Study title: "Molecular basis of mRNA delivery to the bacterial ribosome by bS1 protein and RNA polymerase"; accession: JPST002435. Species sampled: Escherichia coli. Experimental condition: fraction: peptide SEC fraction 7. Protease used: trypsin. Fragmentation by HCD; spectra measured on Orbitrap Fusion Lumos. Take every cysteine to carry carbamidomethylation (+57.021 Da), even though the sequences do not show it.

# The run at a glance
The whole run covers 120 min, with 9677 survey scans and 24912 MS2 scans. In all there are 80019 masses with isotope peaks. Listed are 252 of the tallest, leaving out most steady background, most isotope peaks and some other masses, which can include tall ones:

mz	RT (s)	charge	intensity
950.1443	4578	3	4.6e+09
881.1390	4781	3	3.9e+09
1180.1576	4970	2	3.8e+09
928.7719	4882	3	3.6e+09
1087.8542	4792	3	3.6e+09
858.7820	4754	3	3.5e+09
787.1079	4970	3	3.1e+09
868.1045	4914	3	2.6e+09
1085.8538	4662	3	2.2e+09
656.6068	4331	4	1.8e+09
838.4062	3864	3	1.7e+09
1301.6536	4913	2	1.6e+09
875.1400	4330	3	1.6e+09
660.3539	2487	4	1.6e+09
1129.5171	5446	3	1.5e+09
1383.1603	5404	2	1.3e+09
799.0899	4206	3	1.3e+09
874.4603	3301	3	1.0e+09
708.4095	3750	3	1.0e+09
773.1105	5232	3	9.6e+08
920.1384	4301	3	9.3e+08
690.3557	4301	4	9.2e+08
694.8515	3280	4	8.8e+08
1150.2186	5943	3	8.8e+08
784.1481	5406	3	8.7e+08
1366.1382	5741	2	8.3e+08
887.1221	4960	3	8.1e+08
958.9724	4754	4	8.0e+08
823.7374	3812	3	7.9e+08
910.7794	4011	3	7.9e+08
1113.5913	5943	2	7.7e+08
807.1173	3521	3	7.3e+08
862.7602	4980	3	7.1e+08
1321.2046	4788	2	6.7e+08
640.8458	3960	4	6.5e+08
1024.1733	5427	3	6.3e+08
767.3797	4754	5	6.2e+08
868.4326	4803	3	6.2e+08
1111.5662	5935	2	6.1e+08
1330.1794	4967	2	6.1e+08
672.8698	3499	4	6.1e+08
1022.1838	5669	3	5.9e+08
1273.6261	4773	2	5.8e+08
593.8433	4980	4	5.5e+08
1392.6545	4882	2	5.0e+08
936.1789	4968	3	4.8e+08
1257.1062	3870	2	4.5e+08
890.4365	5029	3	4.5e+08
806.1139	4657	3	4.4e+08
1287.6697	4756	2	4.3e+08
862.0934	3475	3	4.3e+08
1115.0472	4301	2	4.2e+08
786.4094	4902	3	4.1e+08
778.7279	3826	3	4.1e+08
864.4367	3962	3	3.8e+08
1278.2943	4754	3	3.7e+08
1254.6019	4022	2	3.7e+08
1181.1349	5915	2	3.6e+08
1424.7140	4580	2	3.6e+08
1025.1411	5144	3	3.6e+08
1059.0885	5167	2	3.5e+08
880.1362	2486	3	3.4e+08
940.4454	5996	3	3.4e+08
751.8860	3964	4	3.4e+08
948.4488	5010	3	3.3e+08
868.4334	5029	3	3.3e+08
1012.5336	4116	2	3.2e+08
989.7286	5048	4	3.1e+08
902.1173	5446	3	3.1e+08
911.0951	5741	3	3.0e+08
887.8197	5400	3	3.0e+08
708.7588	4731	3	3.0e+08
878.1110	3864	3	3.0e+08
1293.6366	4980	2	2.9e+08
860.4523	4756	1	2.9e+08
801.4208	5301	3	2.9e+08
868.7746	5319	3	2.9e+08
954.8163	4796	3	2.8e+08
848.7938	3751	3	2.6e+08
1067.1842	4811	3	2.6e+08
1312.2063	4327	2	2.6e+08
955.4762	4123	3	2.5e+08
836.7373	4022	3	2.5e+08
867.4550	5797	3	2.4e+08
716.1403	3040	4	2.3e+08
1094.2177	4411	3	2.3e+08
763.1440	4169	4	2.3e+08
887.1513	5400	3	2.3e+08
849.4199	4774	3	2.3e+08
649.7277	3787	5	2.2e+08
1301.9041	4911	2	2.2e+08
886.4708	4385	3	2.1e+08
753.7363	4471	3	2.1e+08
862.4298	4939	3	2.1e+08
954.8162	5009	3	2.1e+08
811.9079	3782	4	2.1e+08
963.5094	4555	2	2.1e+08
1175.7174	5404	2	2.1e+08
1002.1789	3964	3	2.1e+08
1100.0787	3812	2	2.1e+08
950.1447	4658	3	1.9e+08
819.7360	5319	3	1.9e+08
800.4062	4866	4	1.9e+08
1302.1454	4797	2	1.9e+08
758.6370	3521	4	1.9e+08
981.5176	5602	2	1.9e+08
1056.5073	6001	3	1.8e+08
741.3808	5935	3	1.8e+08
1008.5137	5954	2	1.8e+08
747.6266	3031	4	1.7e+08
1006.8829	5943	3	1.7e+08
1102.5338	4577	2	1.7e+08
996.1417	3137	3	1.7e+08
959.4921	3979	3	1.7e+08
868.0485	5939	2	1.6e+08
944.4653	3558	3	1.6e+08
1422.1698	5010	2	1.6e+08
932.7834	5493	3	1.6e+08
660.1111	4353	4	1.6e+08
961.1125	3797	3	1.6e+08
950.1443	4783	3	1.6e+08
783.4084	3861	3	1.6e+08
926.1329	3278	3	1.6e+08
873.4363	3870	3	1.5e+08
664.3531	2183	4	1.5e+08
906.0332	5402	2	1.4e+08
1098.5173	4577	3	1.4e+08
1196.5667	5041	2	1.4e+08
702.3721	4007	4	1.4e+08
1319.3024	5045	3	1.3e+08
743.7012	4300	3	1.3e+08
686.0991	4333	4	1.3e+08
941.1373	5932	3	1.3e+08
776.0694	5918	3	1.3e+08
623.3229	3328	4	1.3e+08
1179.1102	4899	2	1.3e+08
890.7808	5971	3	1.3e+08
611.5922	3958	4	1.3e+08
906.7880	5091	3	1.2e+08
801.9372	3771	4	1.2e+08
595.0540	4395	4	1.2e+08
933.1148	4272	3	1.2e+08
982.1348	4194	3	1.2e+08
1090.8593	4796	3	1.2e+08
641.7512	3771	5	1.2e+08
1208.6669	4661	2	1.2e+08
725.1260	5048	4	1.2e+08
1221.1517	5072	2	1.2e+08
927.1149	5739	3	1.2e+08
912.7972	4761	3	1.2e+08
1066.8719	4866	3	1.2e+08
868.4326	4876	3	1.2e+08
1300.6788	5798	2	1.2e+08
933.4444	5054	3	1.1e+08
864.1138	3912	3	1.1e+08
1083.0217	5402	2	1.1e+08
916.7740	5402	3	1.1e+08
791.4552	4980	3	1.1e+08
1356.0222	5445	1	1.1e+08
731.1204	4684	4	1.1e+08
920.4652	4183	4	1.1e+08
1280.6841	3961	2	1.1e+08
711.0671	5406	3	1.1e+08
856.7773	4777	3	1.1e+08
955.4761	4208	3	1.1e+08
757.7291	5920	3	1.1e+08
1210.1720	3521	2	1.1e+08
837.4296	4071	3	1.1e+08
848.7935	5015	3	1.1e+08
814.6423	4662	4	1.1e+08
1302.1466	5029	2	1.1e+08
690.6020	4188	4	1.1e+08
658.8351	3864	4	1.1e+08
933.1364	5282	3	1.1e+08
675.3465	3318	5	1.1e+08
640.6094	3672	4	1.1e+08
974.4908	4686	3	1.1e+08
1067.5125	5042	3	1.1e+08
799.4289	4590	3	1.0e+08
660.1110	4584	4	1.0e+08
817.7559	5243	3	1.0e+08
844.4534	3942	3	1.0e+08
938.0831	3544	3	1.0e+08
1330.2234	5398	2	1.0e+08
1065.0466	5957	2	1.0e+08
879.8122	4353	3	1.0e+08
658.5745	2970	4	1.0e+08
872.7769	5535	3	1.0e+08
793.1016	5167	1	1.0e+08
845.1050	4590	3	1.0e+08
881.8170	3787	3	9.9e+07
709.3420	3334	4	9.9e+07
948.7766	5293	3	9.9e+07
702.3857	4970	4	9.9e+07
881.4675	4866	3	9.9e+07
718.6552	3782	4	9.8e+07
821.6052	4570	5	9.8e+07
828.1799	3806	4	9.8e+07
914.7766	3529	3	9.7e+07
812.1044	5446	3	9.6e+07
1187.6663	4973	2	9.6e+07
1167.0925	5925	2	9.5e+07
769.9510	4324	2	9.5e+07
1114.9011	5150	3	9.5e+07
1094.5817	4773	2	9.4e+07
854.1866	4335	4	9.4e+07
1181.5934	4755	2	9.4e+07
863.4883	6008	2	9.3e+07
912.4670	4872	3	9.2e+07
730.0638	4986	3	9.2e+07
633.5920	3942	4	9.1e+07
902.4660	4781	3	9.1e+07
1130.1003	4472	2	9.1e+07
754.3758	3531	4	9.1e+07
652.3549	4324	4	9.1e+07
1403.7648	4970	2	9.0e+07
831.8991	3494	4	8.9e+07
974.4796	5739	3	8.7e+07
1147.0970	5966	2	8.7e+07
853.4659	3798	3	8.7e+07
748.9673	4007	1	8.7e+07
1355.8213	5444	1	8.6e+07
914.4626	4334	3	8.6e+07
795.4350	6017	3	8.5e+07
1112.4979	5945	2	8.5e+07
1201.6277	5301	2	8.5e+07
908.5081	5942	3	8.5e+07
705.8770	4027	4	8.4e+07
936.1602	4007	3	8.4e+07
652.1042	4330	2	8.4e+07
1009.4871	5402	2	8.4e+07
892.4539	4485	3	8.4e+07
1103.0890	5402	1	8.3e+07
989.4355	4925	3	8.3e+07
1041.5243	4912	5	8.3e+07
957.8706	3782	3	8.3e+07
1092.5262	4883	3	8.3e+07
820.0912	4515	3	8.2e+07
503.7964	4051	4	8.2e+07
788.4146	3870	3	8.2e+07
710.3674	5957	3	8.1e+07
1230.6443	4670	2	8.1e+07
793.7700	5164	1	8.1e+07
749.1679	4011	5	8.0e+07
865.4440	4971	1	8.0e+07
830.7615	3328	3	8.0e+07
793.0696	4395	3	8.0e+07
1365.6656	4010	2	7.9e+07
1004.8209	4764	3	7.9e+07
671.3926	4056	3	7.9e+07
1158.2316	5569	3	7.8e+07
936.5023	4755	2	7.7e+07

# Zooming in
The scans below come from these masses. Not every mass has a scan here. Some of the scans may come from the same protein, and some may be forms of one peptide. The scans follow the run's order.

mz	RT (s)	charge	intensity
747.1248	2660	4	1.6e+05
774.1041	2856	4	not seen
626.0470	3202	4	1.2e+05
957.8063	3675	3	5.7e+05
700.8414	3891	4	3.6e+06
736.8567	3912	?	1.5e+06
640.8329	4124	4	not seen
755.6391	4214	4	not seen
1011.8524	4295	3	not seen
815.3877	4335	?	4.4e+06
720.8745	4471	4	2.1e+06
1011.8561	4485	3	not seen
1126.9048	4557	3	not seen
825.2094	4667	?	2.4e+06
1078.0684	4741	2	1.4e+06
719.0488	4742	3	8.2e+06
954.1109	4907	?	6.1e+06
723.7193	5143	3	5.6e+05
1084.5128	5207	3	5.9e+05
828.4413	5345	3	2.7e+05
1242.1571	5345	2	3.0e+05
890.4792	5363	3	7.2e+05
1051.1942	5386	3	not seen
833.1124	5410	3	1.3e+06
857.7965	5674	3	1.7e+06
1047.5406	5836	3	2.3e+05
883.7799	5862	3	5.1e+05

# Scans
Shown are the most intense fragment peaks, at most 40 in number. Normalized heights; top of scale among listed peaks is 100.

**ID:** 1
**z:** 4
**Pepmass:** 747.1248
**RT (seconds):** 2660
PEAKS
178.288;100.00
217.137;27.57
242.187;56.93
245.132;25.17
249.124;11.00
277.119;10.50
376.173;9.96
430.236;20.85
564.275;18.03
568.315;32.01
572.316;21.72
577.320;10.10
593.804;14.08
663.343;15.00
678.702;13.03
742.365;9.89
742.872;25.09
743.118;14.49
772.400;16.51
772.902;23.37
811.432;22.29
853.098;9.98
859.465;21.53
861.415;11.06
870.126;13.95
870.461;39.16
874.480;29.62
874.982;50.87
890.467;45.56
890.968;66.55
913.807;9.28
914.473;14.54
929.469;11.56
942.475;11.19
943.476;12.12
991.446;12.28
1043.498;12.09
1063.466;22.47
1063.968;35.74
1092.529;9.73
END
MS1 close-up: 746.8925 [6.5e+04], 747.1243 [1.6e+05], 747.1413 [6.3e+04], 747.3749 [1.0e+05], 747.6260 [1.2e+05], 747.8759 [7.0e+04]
Interpretation: AELDPDKTVMDNLAEGKQEVMVN[Deamidated]GKPR
Chance of being right: 50%
Runners-up: none in contention
What each peak is: 572.316 is y5, 742.872 is precursor-17^4+, 743.118 is precursor-17^4+ 13C, 772.400 is y14^2+, 772.902 is y14^2+ 13C, 853.098 is y23^3+, 943.476 is y17^2+, 1092.529 is b20^2+

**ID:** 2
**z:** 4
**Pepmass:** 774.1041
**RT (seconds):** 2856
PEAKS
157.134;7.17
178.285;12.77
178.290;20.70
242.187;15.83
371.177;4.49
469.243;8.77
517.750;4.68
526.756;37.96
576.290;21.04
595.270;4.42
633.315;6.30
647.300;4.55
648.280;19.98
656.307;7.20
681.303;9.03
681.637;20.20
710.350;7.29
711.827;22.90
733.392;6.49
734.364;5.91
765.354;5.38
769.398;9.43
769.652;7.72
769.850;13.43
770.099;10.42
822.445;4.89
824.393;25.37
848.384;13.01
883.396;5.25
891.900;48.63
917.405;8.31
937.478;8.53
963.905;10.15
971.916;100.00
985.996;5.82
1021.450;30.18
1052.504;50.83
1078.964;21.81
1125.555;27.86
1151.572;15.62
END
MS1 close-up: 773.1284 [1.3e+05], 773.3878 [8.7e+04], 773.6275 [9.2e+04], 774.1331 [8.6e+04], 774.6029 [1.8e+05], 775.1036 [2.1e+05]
Interpretation: unassigned

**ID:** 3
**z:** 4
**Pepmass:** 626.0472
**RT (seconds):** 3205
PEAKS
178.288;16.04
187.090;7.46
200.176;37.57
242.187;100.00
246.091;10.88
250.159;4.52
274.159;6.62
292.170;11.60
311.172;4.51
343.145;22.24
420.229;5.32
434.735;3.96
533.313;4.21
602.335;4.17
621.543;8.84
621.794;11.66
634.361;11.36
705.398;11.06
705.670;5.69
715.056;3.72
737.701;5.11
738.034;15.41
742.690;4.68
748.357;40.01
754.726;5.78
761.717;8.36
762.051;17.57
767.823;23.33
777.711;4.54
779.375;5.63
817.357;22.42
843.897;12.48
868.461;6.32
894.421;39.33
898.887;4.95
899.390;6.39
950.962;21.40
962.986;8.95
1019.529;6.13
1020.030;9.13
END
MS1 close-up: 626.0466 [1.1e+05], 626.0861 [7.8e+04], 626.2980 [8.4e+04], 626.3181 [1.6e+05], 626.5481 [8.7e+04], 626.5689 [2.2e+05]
Interpretation: ANGIEHSNAHDAMADVYATIAMAK
Chance of being right: 90%
Runners-up: none in contention
What each peak is: 420.229 is y4, 434.735 is y8^2+, 533.313 is y5, 621.543 is precursor-18^4+, 621.794 is precursor-17^4+, 634.361 is y6, 705.398 is y7, 767.823 is b15^2+, 817.357 is b16^2+, 868.461 is y8, 898.887 is b17^2+, 899.390 is b17^2+ 13C

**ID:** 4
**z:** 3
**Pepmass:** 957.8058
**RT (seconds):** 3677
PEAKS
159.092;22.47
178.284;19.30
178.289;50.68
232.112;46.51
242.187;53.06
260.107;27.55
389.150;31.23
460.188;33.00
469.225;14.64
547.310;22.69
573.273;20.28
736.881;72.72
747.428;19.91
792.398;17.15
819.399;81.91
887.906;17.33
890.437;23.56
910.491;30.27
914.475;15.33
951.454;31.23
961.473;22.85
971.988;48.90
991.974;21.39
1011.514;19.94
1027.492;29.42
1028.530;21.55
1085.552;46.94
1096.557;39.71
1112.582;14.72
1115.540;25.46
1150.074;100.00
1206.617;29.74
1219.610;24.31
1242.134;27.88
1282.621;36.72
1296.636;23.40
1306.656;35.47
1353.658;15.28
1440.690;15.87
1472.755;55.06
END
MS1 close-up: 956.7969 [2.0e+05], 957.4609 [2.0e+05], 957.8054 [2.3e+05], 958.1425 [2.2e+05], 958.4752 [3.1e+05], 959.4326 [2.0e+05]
Interpretation: CVEAIENIDNIQPGVAHSIGDSLTYR
Chance of being right: 90%
Runners-up: none in contention
What each peak is: 232.112 is a2, 260.107 is b2, 389.150 is b3, 460.188 is b4, 573.273 is b5, 736.881 is y14^2+, 792.398 is y15-17^2+, 914.475 is y17^2+, 971.988 is y18^2+, 1011.514 is y9, 1028.530 is y19^2+, 1085.552 is y20^2+, 1150.074 is y21^2+, 1206.617 is y22^2+, 1219.610 is y11, 1242.134 is y23^2+, 1306.656 is y24^2+, 1472.755 is y14

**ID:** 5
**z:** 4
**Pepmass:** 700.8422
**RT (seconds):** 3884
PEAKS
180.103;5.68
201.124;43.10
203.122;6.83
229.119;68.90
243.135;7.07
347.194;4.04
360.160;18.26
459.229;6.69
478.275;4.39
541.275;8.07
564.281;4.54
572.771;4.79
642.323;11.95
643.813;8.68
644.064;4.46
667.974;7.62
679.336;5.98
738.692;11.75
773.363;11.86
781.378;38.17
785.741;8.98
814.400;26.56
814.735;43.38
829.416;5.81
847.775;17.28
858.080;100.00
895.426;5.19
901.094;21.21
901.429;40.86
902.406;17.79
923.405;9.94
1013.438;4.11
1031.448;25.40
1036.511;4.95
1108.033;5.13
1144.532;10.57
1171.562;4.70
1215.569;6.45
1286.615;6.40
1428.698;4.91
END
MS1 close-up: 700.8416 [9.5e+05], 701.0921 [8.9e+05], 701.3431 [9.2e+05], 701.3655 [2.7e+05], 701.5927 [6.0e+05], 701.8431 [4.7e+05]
Interpretation: VEMVQIVRPEDSMAALEEMTGHAEK
Chance of being right: 99%
Runners-up: none in contention
What each peak is: 201.124 is a2, 229.119 is b2, 243.135 is internal-LE, 347.194 is y3, 360.160 is b3, 459.229 is b4, 478.275 is b8^2+, 541.275 is y5, 572.771 is y10^2+, 642.323 is y6, 643.813 is y12^2+, 667.974 is y18^3+, 738.692 is y20^3+, 773.363 is y7, 781.378 is y21^3+, 814.400 is y22^3+, 814.735 is y22^3+ 13C, 858.080 is y23^3+, 901.094 is y24^3+, 901.429 is y24^3+ 13C, 902.406 is y8, 923.405 is y17^2+, 1013.438 is y9-18, 1031.448 is y9, 1144.532 is y10, 1171.562 is y21^2+, 1215.569 is y11, 1286.615 is y12

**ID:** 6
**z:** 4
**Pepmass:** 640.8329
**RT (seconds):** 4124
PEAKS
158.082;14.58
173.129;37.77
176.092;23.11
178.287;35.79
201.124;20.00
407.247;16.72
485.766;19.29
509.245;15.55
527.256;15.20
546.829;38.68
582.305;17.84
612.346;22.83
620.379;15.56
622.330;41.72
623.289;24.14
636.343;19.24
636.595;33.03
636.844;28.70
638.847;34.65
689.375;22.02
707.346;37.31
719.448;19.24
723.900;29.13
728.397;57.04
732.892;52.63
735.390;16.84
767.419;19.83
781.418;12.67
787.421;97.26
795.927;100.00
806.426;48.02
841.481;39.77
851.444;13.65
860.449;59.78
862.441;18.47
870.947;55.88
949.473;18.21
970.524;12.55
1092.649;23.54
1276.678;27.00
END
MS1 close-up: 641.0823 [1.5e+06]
Interpretation: MYLGELIEFSNTDDLFTKPAKK
Chance of being right: 60%
Runners-up: none in contention
What each peak is: 689.375 is y12^2+, 707.346 is b6, 732.892 is y13^2+, 806.426 is y14^2+, 862.441 is y15-17^2+, 870.947 is y15^2+, 949.473 is b8

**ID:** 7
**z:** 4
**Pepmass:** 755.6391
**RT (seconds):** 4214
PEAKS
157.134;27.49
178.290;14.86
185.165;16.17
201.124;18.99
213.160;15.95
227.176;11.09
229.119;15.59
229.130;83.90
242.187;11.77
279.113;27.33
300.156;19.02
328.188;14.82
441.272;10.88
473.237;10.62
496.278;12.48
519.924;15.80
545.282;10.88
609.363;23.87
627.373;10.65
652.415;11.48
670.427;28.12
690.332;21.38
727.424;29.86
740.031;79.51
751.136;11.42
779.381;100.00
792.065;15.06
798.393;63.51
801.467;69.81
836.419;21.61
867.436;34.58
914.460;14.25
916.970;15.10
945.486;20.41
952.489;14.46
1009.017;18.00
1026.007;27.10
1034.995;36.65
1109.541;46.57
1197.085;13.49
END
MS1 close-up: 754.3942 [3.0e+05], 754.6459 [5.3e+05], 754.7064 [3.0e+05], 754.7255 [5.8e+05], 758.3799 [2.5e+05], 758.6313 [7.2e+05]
Interpretation: DIALTIPNLPADEVPVGKDENDNVEVSR
Chance of being right: 60%
Runners-up: none in contention
What each peak is: 201.124 is a2, 229.119 is b2, 300.156 is b3, 328.188 is internal-VEV, 473.237 is y4-17, 496.278 is b5-18, 519.924 is y14^3+, 609.363 is b6-18, 627.373 is b6, 690.332 is y19^3+, 751.136 is precursor-18^4+, 779.381 is y14^2+, 798.393 is y22^3+, 1034.995 is y19^2+, 1197.085 is y22^2+

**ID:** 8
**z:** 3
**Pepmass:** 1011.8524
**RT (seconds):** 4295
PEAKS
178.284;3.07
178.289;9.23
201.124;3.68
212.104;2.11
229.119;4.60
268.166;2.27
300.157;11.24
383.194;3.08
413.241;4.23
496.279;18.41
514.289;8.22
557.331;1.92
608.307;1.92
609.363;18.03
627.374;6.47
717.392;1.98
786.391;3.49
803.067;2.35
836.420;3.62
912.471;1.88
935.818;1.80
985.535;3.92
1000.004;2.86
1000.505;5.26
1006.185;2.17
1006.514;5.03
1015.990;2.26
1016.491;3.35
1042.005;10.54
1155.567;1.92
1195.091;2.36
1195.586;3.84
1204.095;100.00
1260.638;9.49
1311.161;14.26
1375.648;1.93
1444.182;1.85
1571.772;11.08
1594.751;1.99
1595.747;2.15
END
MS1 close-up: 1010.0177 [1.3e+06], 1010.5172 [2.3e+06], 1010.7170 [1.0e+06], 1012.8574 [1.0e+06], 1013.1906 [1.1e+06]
Interpretation: DIALTIPNLPADEVPVGKDENDNVE[Methyl]VSR
Chance of being right: 35%
Runners-up: none in contention
What each peak is: 201.124 is a2, 212.104 is internal-PN, 229.119 is b2, 300.157 is b3, 413.241 is b4, 496.279 is b5-18, 514.289 is b5, 608.307 is internal-PNLPAD, 609.363 is b6-18, 627.374 is b6, 717.392 is y6, 786.391 is y14^2+, 935.818 is y26^3+, 1006.185 is precursor-17^3+, 1006.514 is precursor-17^3+ 13C, 1042.005 is y19^2+, 1155.567 is y21^2+, 1195.091 is y22-18^2+, 1195.586 is y22-17^2+, 1204.095 is y22^2+, 1260.638 is y23^2+, 1311.161 is y24^2+, 1375.648 is y12, 1571.772 is y14

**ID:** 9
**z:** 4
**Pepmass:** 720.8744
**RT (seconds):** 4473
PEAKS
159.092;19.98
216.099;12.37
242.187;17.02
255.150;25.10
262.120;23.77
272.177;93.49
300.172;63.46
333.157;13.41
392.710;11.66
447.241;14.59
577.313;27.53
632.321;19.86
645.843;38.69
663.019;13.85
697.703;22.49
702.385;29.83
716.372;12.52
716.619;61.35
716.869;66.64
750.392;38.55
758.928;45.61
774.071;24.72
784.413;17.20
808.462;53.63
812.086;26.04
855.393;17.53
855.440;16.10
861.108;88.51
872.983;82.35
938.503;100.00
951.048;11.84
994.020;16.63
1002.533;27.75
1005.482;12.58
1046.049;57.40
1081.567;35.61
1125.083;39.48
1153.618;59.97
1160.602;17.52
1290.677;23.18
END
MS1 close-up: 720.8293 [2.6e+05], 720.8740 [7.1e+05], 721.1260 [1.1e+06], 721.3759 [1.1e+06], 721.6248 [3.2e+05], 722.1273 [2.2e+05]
Interpretation: WLFNASASQMEVLIHPQSVIHSMVR
Chance of being right: 99%
Runners-up: none in contention
What each peak is: 159.092 is imm. W, 216.099 is internal-SQ, 262.120 is internal-FN, 272.177 is a2, 300.172 is b2, 333.157 is internal-FNA, 447.241 is b3, 577.313 is y10^2+, 632.321 is b5, 645.843 is y11^2+, 697.703 is y18^3+, 702.385 is y12^2+, 716.372 is precursor-18^4+, 716.619 is precursor-17^4+, 716.869 is precursor-17^4+ 13C, 750.392 is y20^3+, 758.928 is y13^2+, 774.071 is y21^3+, 808.462 is y14^2+, 812.086 is y22^3+, 861.108 is y23^3+, 872.983 is y15^2+, 938.503 is y16^2+, 994.020 is y17-17^2+, 1002.533 is y17^2+, 1005.482 is b9, 1046.049 is y18^2+, 1081.567 is y19^2+, 1125.083 is y20^2+, 1153.618 is y10, 1160.602 is y21^2+, 1290.677 is y11

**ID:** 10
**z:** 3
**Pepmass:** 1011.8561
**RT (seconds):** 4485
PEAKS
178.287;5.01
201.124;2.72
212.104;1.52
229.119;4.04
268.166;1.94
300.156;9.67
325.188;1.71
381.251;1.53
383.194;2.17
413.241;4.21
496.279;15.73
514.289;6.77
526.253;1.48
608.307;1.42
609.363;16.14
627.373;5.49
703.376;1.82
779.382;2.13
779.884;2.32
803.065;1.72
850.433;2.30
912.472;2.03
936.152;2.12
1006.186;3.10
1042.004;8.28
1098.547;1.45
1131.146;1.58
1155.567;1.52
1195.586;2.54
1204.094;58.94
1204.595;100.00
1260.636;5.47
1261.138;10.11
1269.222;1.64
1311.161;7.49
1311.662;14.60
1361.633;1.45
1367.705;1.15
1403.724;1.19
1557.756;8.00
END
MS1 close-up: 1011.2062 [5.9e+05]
Interpretation: DIALTIPNLPADE[Methyl]VPVGKDENDNVEVSR
Chance of being right: 25%
Runners-up: DIALTIPNLPAD[Methyl]EVPVGKDENDNVEVSR (confidence 10%)
The site of the modification is ambiguous.
What each peak is for the first candidate: 201.124 is a2, 212.104 is internal-PN, 229.119 is b2, 300.156 is b3, 325.188 is internal-IPN, 413.241 is b4, 496.279 is b5-18, 514.289 is b5, 526.253 is internal-PADE[Methyl]V, 608.307 is internal-PNLPAD, 609.363 is b6-18, 627.373 is b6, 703.376 is y6, 779.382 is y14^2+, 779.884 is y14^2+ 13C, 1006.186 is precursor-17^3+, 1042.004 is y19^2+, 1098.547 is y20^2+, 1155.567 is y21^2+, 1195.586 is y22-17^2+, 1204.094 is y22^2+, 1204.595 is y22^2+ 13C, 1260.636 is y23^2+, 1261.138 is y23^2+ 13C, 1311.161 is y24^2+, 1311.662 is y24^2+ 13C, 1361.633 is y12, 1367.705 is y25^2+, 1557.756 is y14

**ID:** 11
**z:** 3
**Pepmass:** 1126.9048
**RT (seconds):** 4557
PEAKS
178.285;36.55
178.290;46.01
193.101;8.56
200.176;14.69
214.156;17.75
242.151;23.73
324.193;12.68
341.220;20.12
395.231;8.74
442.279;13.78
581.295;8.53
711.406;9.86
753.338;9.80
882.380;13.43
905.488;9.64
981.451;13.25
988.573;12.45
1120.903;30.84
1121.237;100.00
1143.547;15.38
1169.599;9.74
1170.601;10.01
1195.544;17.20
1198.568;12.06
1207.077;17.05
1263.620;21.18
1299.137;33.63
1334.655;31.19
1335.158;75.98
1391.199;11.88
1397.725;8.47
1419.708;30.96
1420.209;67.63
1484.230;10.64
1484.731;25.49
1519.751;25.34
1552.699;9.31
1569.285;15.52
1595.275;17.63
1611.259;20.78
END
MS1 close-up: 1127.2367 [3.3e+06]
Interpretation: QLVAEGIAAIQCGAFHNTTGGLTYFNTTPLGR
Chance of being right: 90%
Runners-up: none in contention
What each peak is: 214.156 is a2, 242.151 is b2, 324.193 is b3-17, 341.220 is b3, 395.231 is b4-17, 442.279 is y4, 581.295 is b6-17, 711.406 is b7, 905.488 is y8, 1120.903 is precursor-18^3+, 1121.237 is precursor-17^3+, 1169.599 is y10, 1170.601 is y10 13C, 1198.568 is y22-17^2+, 1207.077 is y22^2+, 1263.620 is y23^2+, 1299.137 is y24^2+, 1334.655 is y25^2+, 1335.158 is y25^2+ 13C, 1391.199 is y26^2+, 1419.708 is y27^2+, 1420.209 is y27^2+ 13C, 1484.230 is y28^2+, 1484.731 is y28^2+ 13C, 1519.751 is y29^2+, 1569.285 is y30^2+

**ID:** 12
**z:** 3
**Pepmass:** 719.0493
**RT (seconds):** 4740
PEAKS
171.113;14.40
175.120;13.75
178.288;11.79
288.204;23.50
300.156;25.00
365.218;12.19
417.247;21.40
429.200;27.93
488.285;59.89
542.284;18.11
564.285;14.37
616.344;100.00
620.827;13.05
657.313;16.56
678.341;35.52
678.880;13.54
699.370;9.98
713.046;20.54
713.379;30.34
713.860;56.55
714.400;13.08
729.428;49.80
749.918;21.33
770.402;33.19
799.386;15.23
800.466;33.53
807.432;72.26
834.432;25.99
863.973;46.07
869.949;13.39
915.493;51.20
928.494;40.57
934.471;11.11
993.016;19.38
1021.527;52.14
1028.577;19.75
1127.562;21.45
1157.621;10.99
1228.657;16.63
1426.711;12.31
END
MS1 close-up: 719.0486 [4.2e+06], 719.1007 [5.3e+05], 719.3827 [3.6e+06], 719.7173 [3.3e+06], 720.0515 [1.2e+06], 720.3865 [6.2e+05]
Interpretation: LGEELDAAKAELDALQAEIR
Chance of being right: 99%
Runners-up: none in contention
What each peak is: 171.113 is b2, 175.120 is y1, 288.204 is y2, 300.156 is b3, 365.218 is y6^2+, 417.247 is y3, 429.200 is b4, 488.285 is y4, 542.284 is b5, 564.285 is b11^2+, 616.344 is y5, 620.827 is b12^2+, 657.313 is b6, 678.341 is b13^2+, 678.880 is y12^2+, 713.046 is precursor-18^3+, 713.379 is precursor-17^3+, 713.860 is b14^2+, 714.400 is y13^2+, 729.428 is y6, 749.918 is y14^2+, 770.402 is b15^2+, 799.386 is b8, 800.466 is y7, 807.432 is y15^2+, 834.432 is b16^2+, 863.973 is y16^2+, 869.949 is b17^2+, 915.493 is y8, 928.494 is y17^2+, 934.471 is b18^2+, 993.016 is y18^2+, 1021.527 is y19^2+, 1028.577 is y9, 1127.562 is b11, 1157.621 is y10, 1228.657 is y11, 1426.711 is b14

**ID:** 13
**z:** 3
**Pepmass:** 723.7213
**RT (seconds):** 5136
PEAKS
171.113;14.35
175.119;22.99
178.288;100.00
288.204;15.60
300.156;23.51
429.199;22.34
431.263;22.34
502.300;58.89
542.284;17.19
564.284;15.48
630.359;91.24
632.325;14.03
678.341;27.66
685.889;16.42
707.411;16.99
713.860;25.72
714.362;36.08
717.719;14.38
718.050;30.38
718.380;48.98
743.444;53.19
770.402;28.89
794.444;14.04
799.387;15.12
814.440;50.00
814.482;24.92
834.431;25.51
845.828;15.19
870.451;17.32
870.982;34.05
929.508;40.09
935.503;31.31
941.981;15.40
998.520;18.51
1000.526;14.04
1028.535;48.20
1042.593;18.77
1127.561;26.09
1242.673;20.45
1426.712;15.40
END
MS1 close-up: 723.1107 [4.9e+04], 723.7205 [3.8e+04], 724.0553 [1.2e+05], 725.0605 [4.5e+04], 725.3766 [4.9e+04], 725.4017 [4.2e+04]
Compared with scan 12, the neutral mass is about 14.02 Da heavier. The peaks in common include that scan's b11^2+, b13^2+, b14, b14^2+, b15^2+, b16^2+, y1 and y2. Moved by the same mass: scan 12's y3 to 431.263, y4 to 502.300, y5 to 630.359, y6 to 743.444, y7 to 814.482.
Interpretation: LGEELDAAKAELDALQAE[Methyl]IR
Chance of being right: 90%
Runners-up: none in contention
What each peak is: 171.113 is b2, 175.119 is y1, 288.204 is y2, 300.156 is b3, 429.199 is b4, 431.263 is y3, 502.300 is y4, 542.284 is b5, 564.284 is b11^2+, 630.359 is y5, 678.341 is b13^2+, 685.889 is y12^2+, 713.860 is b14^2+, 714.362 is b14^2+ 13C, 717.719 is precursor-18^3+, 718.050 is precursor-17^3+, 718.380 is precursor-17^3+ 13C, 743.444 is y6, 770.402 is b15^2+, 799.387 is b8, 814.440 is y15^2+, 814.482 is y7, 834.431 is b16^2+, 870.982 is y16^2+, 929.508 is y8, 935.503 is y17^2+, 998.520 is b10, 1028.535 is y19^2+, 1042.593 is y9, 1127.561 is b11, 1242.673 is y11, 1426.712 is b14

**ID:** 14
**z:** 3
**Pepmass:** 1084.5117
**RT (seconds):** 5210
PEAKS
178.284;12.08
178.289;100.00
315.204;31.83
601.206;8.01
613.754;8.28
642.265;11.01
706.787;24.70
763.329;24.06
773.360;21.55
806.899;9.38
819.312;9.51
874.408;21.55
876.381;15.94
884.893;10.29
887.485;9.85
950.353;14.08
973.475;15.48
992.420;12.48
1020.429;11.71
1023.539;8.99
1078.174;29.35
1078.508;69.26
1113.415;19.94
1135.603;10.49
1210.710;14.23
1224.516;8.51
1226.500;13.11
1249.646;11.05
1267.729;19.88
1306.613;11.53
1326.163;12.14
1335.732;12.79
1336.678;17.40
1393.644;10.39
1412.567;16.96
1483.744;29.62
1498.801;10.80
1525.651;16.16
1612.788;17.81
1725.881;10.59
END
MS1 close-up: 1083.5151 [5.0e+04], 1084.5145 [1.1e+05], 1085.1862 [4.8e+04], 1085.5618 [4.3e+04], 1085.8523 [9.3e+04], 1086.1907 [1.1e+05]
Interpretation: CSDHTAFMYLGELIEFSNTDDLFTKPAK via the M+1 peak
Chance of being right: 99%
Runners-up: none in contention
What each peak is: 315.204 is y3, 601.206 is b5, 613.754 is b10^2+, 642.265 is b11^2+, 706.787 is b12^2+, 763.329 is b13^2+, 806.899 is y14^2+, 819.312 is b7, 950.353 is b8, 1078.174 is precursor-18^3+, 1078.508 is precursor-17^3+, 1113.415 is b9, 1135.603 is y10, 1226.500 is b10, 1249.646 is y11, 1336.678 is y12, 1412.567 is b12, 1483.744 is y13, 1525.651 is b13, 1612.788 is y14, 1725.881 is y15

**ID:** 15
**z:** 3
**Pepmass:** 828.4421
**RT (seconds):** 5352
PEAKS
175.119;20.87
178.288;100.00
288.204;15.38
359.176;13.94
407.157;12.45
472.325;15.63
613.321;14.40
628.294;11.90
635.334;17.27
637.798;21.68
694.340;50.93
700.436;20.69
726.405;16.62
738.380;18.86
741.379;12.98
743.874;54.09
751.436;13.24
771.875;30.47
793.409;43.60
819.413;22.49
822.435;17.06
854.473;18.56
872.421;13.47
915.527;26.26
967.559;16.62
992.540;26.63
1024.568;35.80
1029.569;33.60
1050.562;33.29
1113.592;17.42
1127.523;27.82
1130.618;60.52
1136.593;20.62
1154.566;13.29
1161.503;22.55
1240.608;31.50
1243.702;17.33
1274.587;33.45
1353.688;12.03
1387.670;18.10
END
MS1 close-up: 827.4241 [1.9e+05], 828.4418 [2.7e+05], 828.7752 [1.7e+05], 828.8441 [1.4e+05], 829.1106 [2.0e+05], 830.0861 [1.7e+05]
Interpretation: AEGEILLDGDNILTNSQDIALLR
Chance of being right: 99%
Runners-up: none in contention
What each peak is: 175.119 is y1, 288.204 is y2, 472.325 is y4, 613.321 is b6, 700.436 is y6, 726.405 is b7, 822.435 is precursor-18^3+, 915.527 is y8, 992.540 is y18^2+, 1029.569 is y9, 1127.523 is b11, 1130.618 is y10, 1240.608 is b12, 1243.702 is y11, 1353.688 is b13
Likely co-fragmented peptide: AIDQAELMADCQISSVYLALSGK (3+, m/z 828.41): 628.294 is b6, 741.379 is b7, 751.436 is y7, 872.421 is b8, 1024.568 is y10

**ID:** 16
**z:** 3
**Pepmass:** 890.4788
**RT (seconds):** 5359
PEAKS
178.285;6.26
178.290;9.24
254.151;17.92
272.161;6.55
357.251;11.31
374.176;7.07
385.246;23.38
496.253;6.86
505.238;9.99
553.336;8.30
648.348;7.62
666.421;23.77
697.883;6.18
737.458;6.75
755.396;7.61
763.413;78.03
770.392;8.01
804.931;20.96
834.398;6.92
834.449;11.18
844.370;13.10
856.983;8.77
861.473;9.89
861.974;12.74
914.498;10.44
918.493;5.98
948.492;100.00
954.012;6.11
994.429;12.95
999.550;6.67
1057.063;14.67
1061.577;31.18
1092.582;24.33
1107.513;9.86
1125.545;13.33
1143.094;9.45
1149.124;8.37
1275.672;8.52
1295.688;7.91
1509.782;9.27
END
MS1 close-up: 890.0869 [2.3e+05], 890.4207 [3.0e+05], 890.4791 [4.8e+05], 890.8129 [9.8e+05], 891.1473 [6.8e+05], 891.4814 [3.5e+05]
Interpretation: VTALPAIADDSGLAVDVLGGAPGIYSAR
Chance of being right: 90%
Runners-up: none in contention
What each peak is: 254.151 is b3-18, 272.161 is b3, 357.251 is a4, 385.246 is b4, 496.253 is y4, 553.336 is b6, 648.348 is y6-18, 666.421 is b7, 737.458 is b8, 763.413 is y7, 834.449 is y8, 948.492 is y10, 1061.577 is y11, 1143.094 is y24^2+, 1275.672 is y13, 1295.688 is b14, 1509.782 is b16
Likely co-fragmented peptide: AAAWFAEEDTGAQVLLCSEIGSEGR (3+, m/z 889.75): 505.238 is y5, 834.398 is y8, 994.429 is y9, 1107.513 is y10

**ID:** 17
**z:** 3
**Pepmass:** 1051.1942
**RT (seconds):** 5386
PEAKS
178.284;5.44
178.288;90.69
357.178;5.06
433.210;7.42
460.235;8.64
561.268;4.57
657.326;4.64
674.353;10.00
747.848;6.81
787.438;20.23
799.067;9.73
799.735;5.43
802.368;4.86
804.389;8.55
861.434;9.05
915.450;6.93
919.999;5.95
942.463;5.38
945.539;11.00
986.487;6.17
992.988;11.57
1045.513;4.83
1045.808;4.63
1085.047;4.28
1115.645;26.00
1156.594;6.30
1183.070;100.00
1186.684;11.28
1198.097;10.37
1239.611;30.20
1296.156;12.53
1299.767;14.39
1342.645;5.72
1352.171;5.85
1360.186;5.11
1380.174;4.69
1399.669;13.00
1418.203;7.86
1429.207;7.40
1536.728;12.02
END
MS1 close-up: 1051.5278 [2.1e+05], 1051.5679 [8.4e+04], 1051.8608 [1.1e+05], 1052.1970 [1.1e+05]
Interpretation: FGLDQLLPENVEFIHGPGCPVCVLPMGR
Chance of being right: 90%
Runners-up: none in contention
What each peak is: 357.178 is internal-LDQ, 433.210 is b4, 460.235 is y4, 561.268 is b5, 657.326 is b6-17, 674.353 is b6, 787.438 is b7, 1045.513 is precursor-17^3+, 1183.070 is y21^2+, 1239.611 is y22^2+, 1296.156 is y23^2+, 1342.645 is y12, 1360.186 is y24^2+, 1399.669 is y13, 1536.728 is y14

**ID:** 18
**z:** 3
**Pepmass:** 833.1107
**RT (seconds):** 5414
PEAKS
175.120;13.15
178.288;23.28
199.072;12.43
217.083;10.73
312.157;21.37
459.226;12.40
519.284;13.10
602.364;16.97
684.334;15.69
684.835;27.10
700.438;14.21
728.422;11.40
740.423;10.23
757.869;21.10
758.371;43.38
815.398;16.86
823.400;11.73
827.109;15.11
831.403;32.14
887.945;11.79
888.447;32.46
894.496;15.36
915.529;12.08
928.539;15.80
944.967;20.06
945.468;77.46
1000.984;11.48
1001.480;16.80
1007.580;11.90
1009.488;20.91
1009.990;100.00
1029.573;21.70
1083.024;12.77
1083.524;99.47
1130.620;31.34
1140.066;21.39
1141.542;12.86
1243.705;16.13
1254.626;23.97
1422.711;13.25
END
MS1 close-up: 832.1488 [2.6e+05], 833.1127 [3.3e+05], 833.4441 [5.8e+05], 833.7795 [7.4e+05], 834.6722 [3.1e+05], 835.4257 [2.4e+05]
Interpretation: AE[Methyl]GEILLDGDNILTNSQDIALLR
Chance of being right: 20%
Runners-up: AEGE[Methyl]ILLDGDNILTNSQDIALLR (confidence 20%)
The site of the modification is ambiguous.
What each peak is for the first candidate: 175.120 is y1, 700.438 is y6, 740.423 is b7, 827.109 is precursor-18^3+, 915.529 is y8, 1009.488 is b10-18, 1029.573 is y9, 1130.620 is y10, 1141.542 is b11, 1243.705 is y11, 1254.626 is b12

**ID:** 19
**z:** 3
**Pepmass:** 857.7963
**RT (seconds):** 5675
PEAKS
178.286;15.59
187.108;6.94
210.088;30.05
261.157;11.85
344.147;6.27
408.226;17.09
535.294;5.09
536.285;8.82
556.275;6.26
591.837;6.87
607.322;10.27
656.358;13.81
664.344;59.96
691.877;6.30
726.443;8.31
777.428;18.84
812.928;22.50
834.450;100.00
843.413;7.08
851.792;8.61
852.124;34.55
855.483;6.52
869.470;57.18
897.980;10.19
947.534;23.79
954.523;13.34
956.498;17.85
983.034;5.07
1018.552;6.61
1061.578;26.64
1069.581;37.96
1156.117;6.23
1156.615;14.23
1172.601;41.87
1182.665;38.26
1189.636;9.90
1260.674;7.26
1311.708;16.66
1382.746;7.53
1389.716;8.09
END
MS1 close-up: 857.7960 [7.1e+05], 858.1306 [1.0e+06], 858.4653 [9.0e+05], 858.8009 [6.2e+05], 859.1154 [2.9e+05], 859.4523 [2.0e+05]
Interpretation: DVELEKELLIEAQNLGLGAQFGGK
Chance of being right: 99%
Runners-up: none in contention
What each peak is: 187.108 is a2, 261.157 is y3, 344.147 is b3, 408.226 is y4, 535.294 is b9^2+, 536.285 is y5, 591.837 is b10^2+, 607.322 is y6, 656.358 is b11^2+, 664.344 is y7, 691.877 is b12^2+, 777.428 is y8, 812.928 is b14^2+, 834.450 is y9, 843.413 is b7, 851.792 is precursor-18^3+, 852.124 is precursor-17^3+, 869.470 is b15^2+, 897.980 is b16^2+, 947.534 is y10, 954.523 is b17^2+, 956.498 is b8, 983.034 is b18^2+, 1018.552 is b19^2+, 1061.578 is y11, 1069.581 is b9, 1156.117 is b21^2+, 1156.615 is b21^2+ 13C, 1172.601 is y12-17, 1182.665 is b10, 1189.636 is y12, 1260.674 is y13, 1311.708 is b11, 1382.746 is b12, 1389.716 is y14

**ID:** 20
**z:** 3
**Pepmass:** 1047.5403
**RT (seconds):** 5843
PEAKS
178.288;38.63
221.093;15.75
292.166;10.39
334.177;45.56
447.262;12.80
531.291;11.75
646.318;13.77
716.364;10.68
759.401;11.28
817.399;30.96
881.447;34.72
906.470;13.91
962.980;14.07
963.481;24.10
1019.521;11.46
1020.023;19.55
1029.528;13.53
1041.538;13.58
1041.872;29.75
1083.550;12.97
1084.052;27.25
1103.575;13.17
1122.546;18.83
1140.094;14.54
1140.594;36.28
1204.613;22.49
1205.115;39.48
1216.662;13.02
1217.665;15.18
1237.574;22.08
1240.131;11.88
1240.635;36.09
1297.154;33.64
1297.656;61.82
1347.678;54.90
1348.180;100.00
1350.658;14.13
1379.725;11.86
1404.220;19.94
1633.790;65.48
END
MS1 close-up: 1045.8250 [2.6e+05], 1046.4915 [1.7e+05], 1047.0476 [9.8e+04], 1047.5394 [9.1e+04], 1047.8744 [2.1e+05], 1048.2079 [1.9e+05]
Interpretation: YGLLTNAELQIYKPWLDTDFIDELGGR
Chance of being right: 99%
Runners-up: none in contention
What each peak is: 221.093 is b2, 292.166 is internal-YK, 334.177 is b3, 447.262 is b4, 531.291 is y5, 646.318 is y6, 716.364 is b7-17, 759.401 is y7, 817.399 is y14^2+, 881.447 is y15^2+, 906.470 is y8, 962.980 is y16^2+, 963.481 is y16^2+ 13C, 1019.521 is y17^2+, 1020.023 is y17^2+ 13C, 1041.538 is precursor-18^3+, 1041.872 is precursor-17^3+, 1083.550 is y18^2+, 1084.052 is y18^2+ 13C, 1103.575 is b10, 1122.546 is y10, 1140.094 is y19^2+, 1140.594 is y19^2+ 13C, 1204.613 is y20^2+, 1205.115 is y20^2+ 13C, 1216.662 is b11, 1217.665 is b11 13C, 1237.574 is y11, 1240.131 is y21^2+, 1297.154 is y22^2+, 1297.656 is y22^2+ 13C, 1347.678 is y23^2+, 1348.180 is y23^2+ 13C, 1350.658 is y12, 1379.725 is b12, 1404.220 is y24^2+, 1633.790 is y14

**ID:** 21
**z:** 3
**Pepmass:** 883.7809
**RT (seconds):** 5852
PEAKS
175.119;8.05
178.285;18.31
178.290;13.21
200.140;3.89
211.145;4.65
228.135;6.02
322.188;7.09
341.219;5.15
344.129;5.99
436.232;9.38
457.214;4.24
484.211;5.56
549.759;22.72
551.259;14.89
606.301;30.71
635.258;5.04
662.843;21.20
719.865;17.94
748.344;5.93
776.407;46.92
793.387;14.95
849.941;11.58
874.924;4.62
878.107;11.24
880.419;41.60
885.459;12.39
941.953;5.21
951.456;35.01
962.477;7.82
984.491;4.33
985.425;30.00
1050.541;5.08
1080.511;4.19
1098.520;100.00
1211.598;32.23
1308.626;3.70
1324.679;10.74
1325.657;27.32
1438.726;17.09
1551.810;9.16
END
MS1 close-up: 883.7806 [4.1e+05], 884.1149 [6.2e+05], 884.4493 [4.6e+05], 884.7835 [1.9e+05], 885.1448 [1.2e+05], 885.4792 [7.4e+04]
Interpretation: HINTTSDSEILLNIFASELDNFR
Chance of being right: 99%
Runners-up: none in contention
What each peak is: 175.119 is y1, 200.140 is internal-IN-28, 228.135 is internal-IN, 322.188 is y2, 341.219 is internal-LLN, 436.232 is y3, 484.211 is b9-18^2+, 549.759 is b10^2+, 551.259 is y4, 606.301 is b11^2+, 662.843 is b12^2+, 719.865 is b13^2+, 776.407 is b14^2+, 793.387 is y6, 849.941 is b15^2+, 878.107 is precursor-17^3+, 880.419 is y7, 885.459 is b16^2+, 951.456 is y8, 984.491 is b18-18^2+, 985.425 is b9, 1098.520 is b10, 1211.598 is b11, 1308.626 is y11-17, 1324.679 is b12, 1325.657 is y11, 1438.726 is b13, 1551.810 is b14

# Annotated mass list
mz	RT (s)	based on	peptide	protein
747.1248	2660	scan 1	AELDPDKTVMDNLAEGKQEVMVN[Deamidated]GKPR (only a guess)	uup, if the peptide is right
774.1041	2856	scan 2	unknown	-
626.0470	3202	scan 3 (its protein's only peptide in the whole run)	ANGIEHSNAHDAMADVYATIAMAK	sbcB (rests on one peptide)
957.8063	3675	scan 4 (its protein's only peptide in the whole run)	CVEAIENIDNIQPGVAHSIGDSLTYR	ebgC (rests on one peptide)
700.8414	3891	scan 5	VEMVQIVRPEDSMAALEEMTGHAEK	serS
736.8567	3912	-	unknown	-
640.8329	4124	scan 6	MYLGELIEFSNTDDLFTKPAKK (uncertain)	pstB, if the peptide is right
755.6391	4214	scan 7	DIALTIPNLPADEVPVGKDENDNVEVSR (uncertain)	serS, if the peptide is right
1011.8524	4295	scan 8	DIALTIPNLPADEVPVGKDENDNVE[Methyl]VSR (only a guess)	serS, if the peptide is right
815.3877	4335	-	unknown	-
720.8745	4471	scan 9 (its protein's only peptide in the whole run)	WLFNASASQMEVLIHPQSVIHSMVR	dxr (rests on one peptide)
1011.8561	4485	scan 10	DIALTIPNLPADE[Methyl]VPVGKDENDNVEVSR (only a guess)	serS, if the peptide is right
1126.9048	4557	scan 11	QLVAEGIAAIQCGAFHNTTGGLTYFNTTPLGR	argG
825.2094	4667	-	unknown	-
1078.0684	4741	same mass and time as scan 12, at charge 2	LGEELDAAKAELDALQAEIR	serS
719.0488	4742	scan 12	LGEELDAAKAELDALQAEIR	serS
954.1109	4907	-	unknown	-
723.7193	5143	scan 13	LGEELDAAKAELDALQAE[Methyl]IR	serS
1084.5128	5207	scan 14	CSDHTAFMYLGELIEFSNTDDLFTKPAK via the M+1 peak	pstB
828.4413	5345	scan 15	AEGEILLDGDNILTNSQDIALLR	pstB
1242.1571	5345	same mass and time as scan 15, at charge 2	AEGEILLDGDNILTNSQDIALLR	pstB
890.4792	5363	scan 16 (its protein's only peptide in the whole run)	VTALPAIADDSGLAVDVLGGAPGIYSAR	rdgB (rests on one peptide)
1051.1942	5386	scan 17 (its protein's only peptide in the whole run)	FGLDQLLPENVEFIHGPGCPVCVLPMGR	hypD (rests on one peptide)
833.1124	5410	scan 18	AE[Methyl]GEILLDGDNILTNSQDIALLR (only a guess)	pstB, if the peptide is right
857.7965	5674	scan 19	DVELEKELLIEAQNLGLGAQFGGK	fumA
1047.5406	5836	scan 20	YGLLTNAELQIYKPWLDTDFIDELGGR	argG
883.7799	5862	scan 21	HINTTSDSEILLNIFASELDNFR	purF

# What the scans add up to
- Scans 5, 12 and 13: 2 peptides of Serine--tRNA ligase (serS, P0A8L3). These scans cover residues 78-97 and 290-314 of its 430 residues. Scans 7, 8 and 10 may belong here too.
- Scans 11 and 20: 2 peptides of Argininosuccinate synthase (argG, Q8X9M0). These scans cover residues 76-107 and 143-169 of its 447 residues.
- Scans 14 and 15: 2 peptides of Phosphate import ATP-binding protein PstB (pstB, P0AAH2). These scans cover residues 68-90 and 218-245 of its 257 residues. Scans 6 and 18 may belong here too.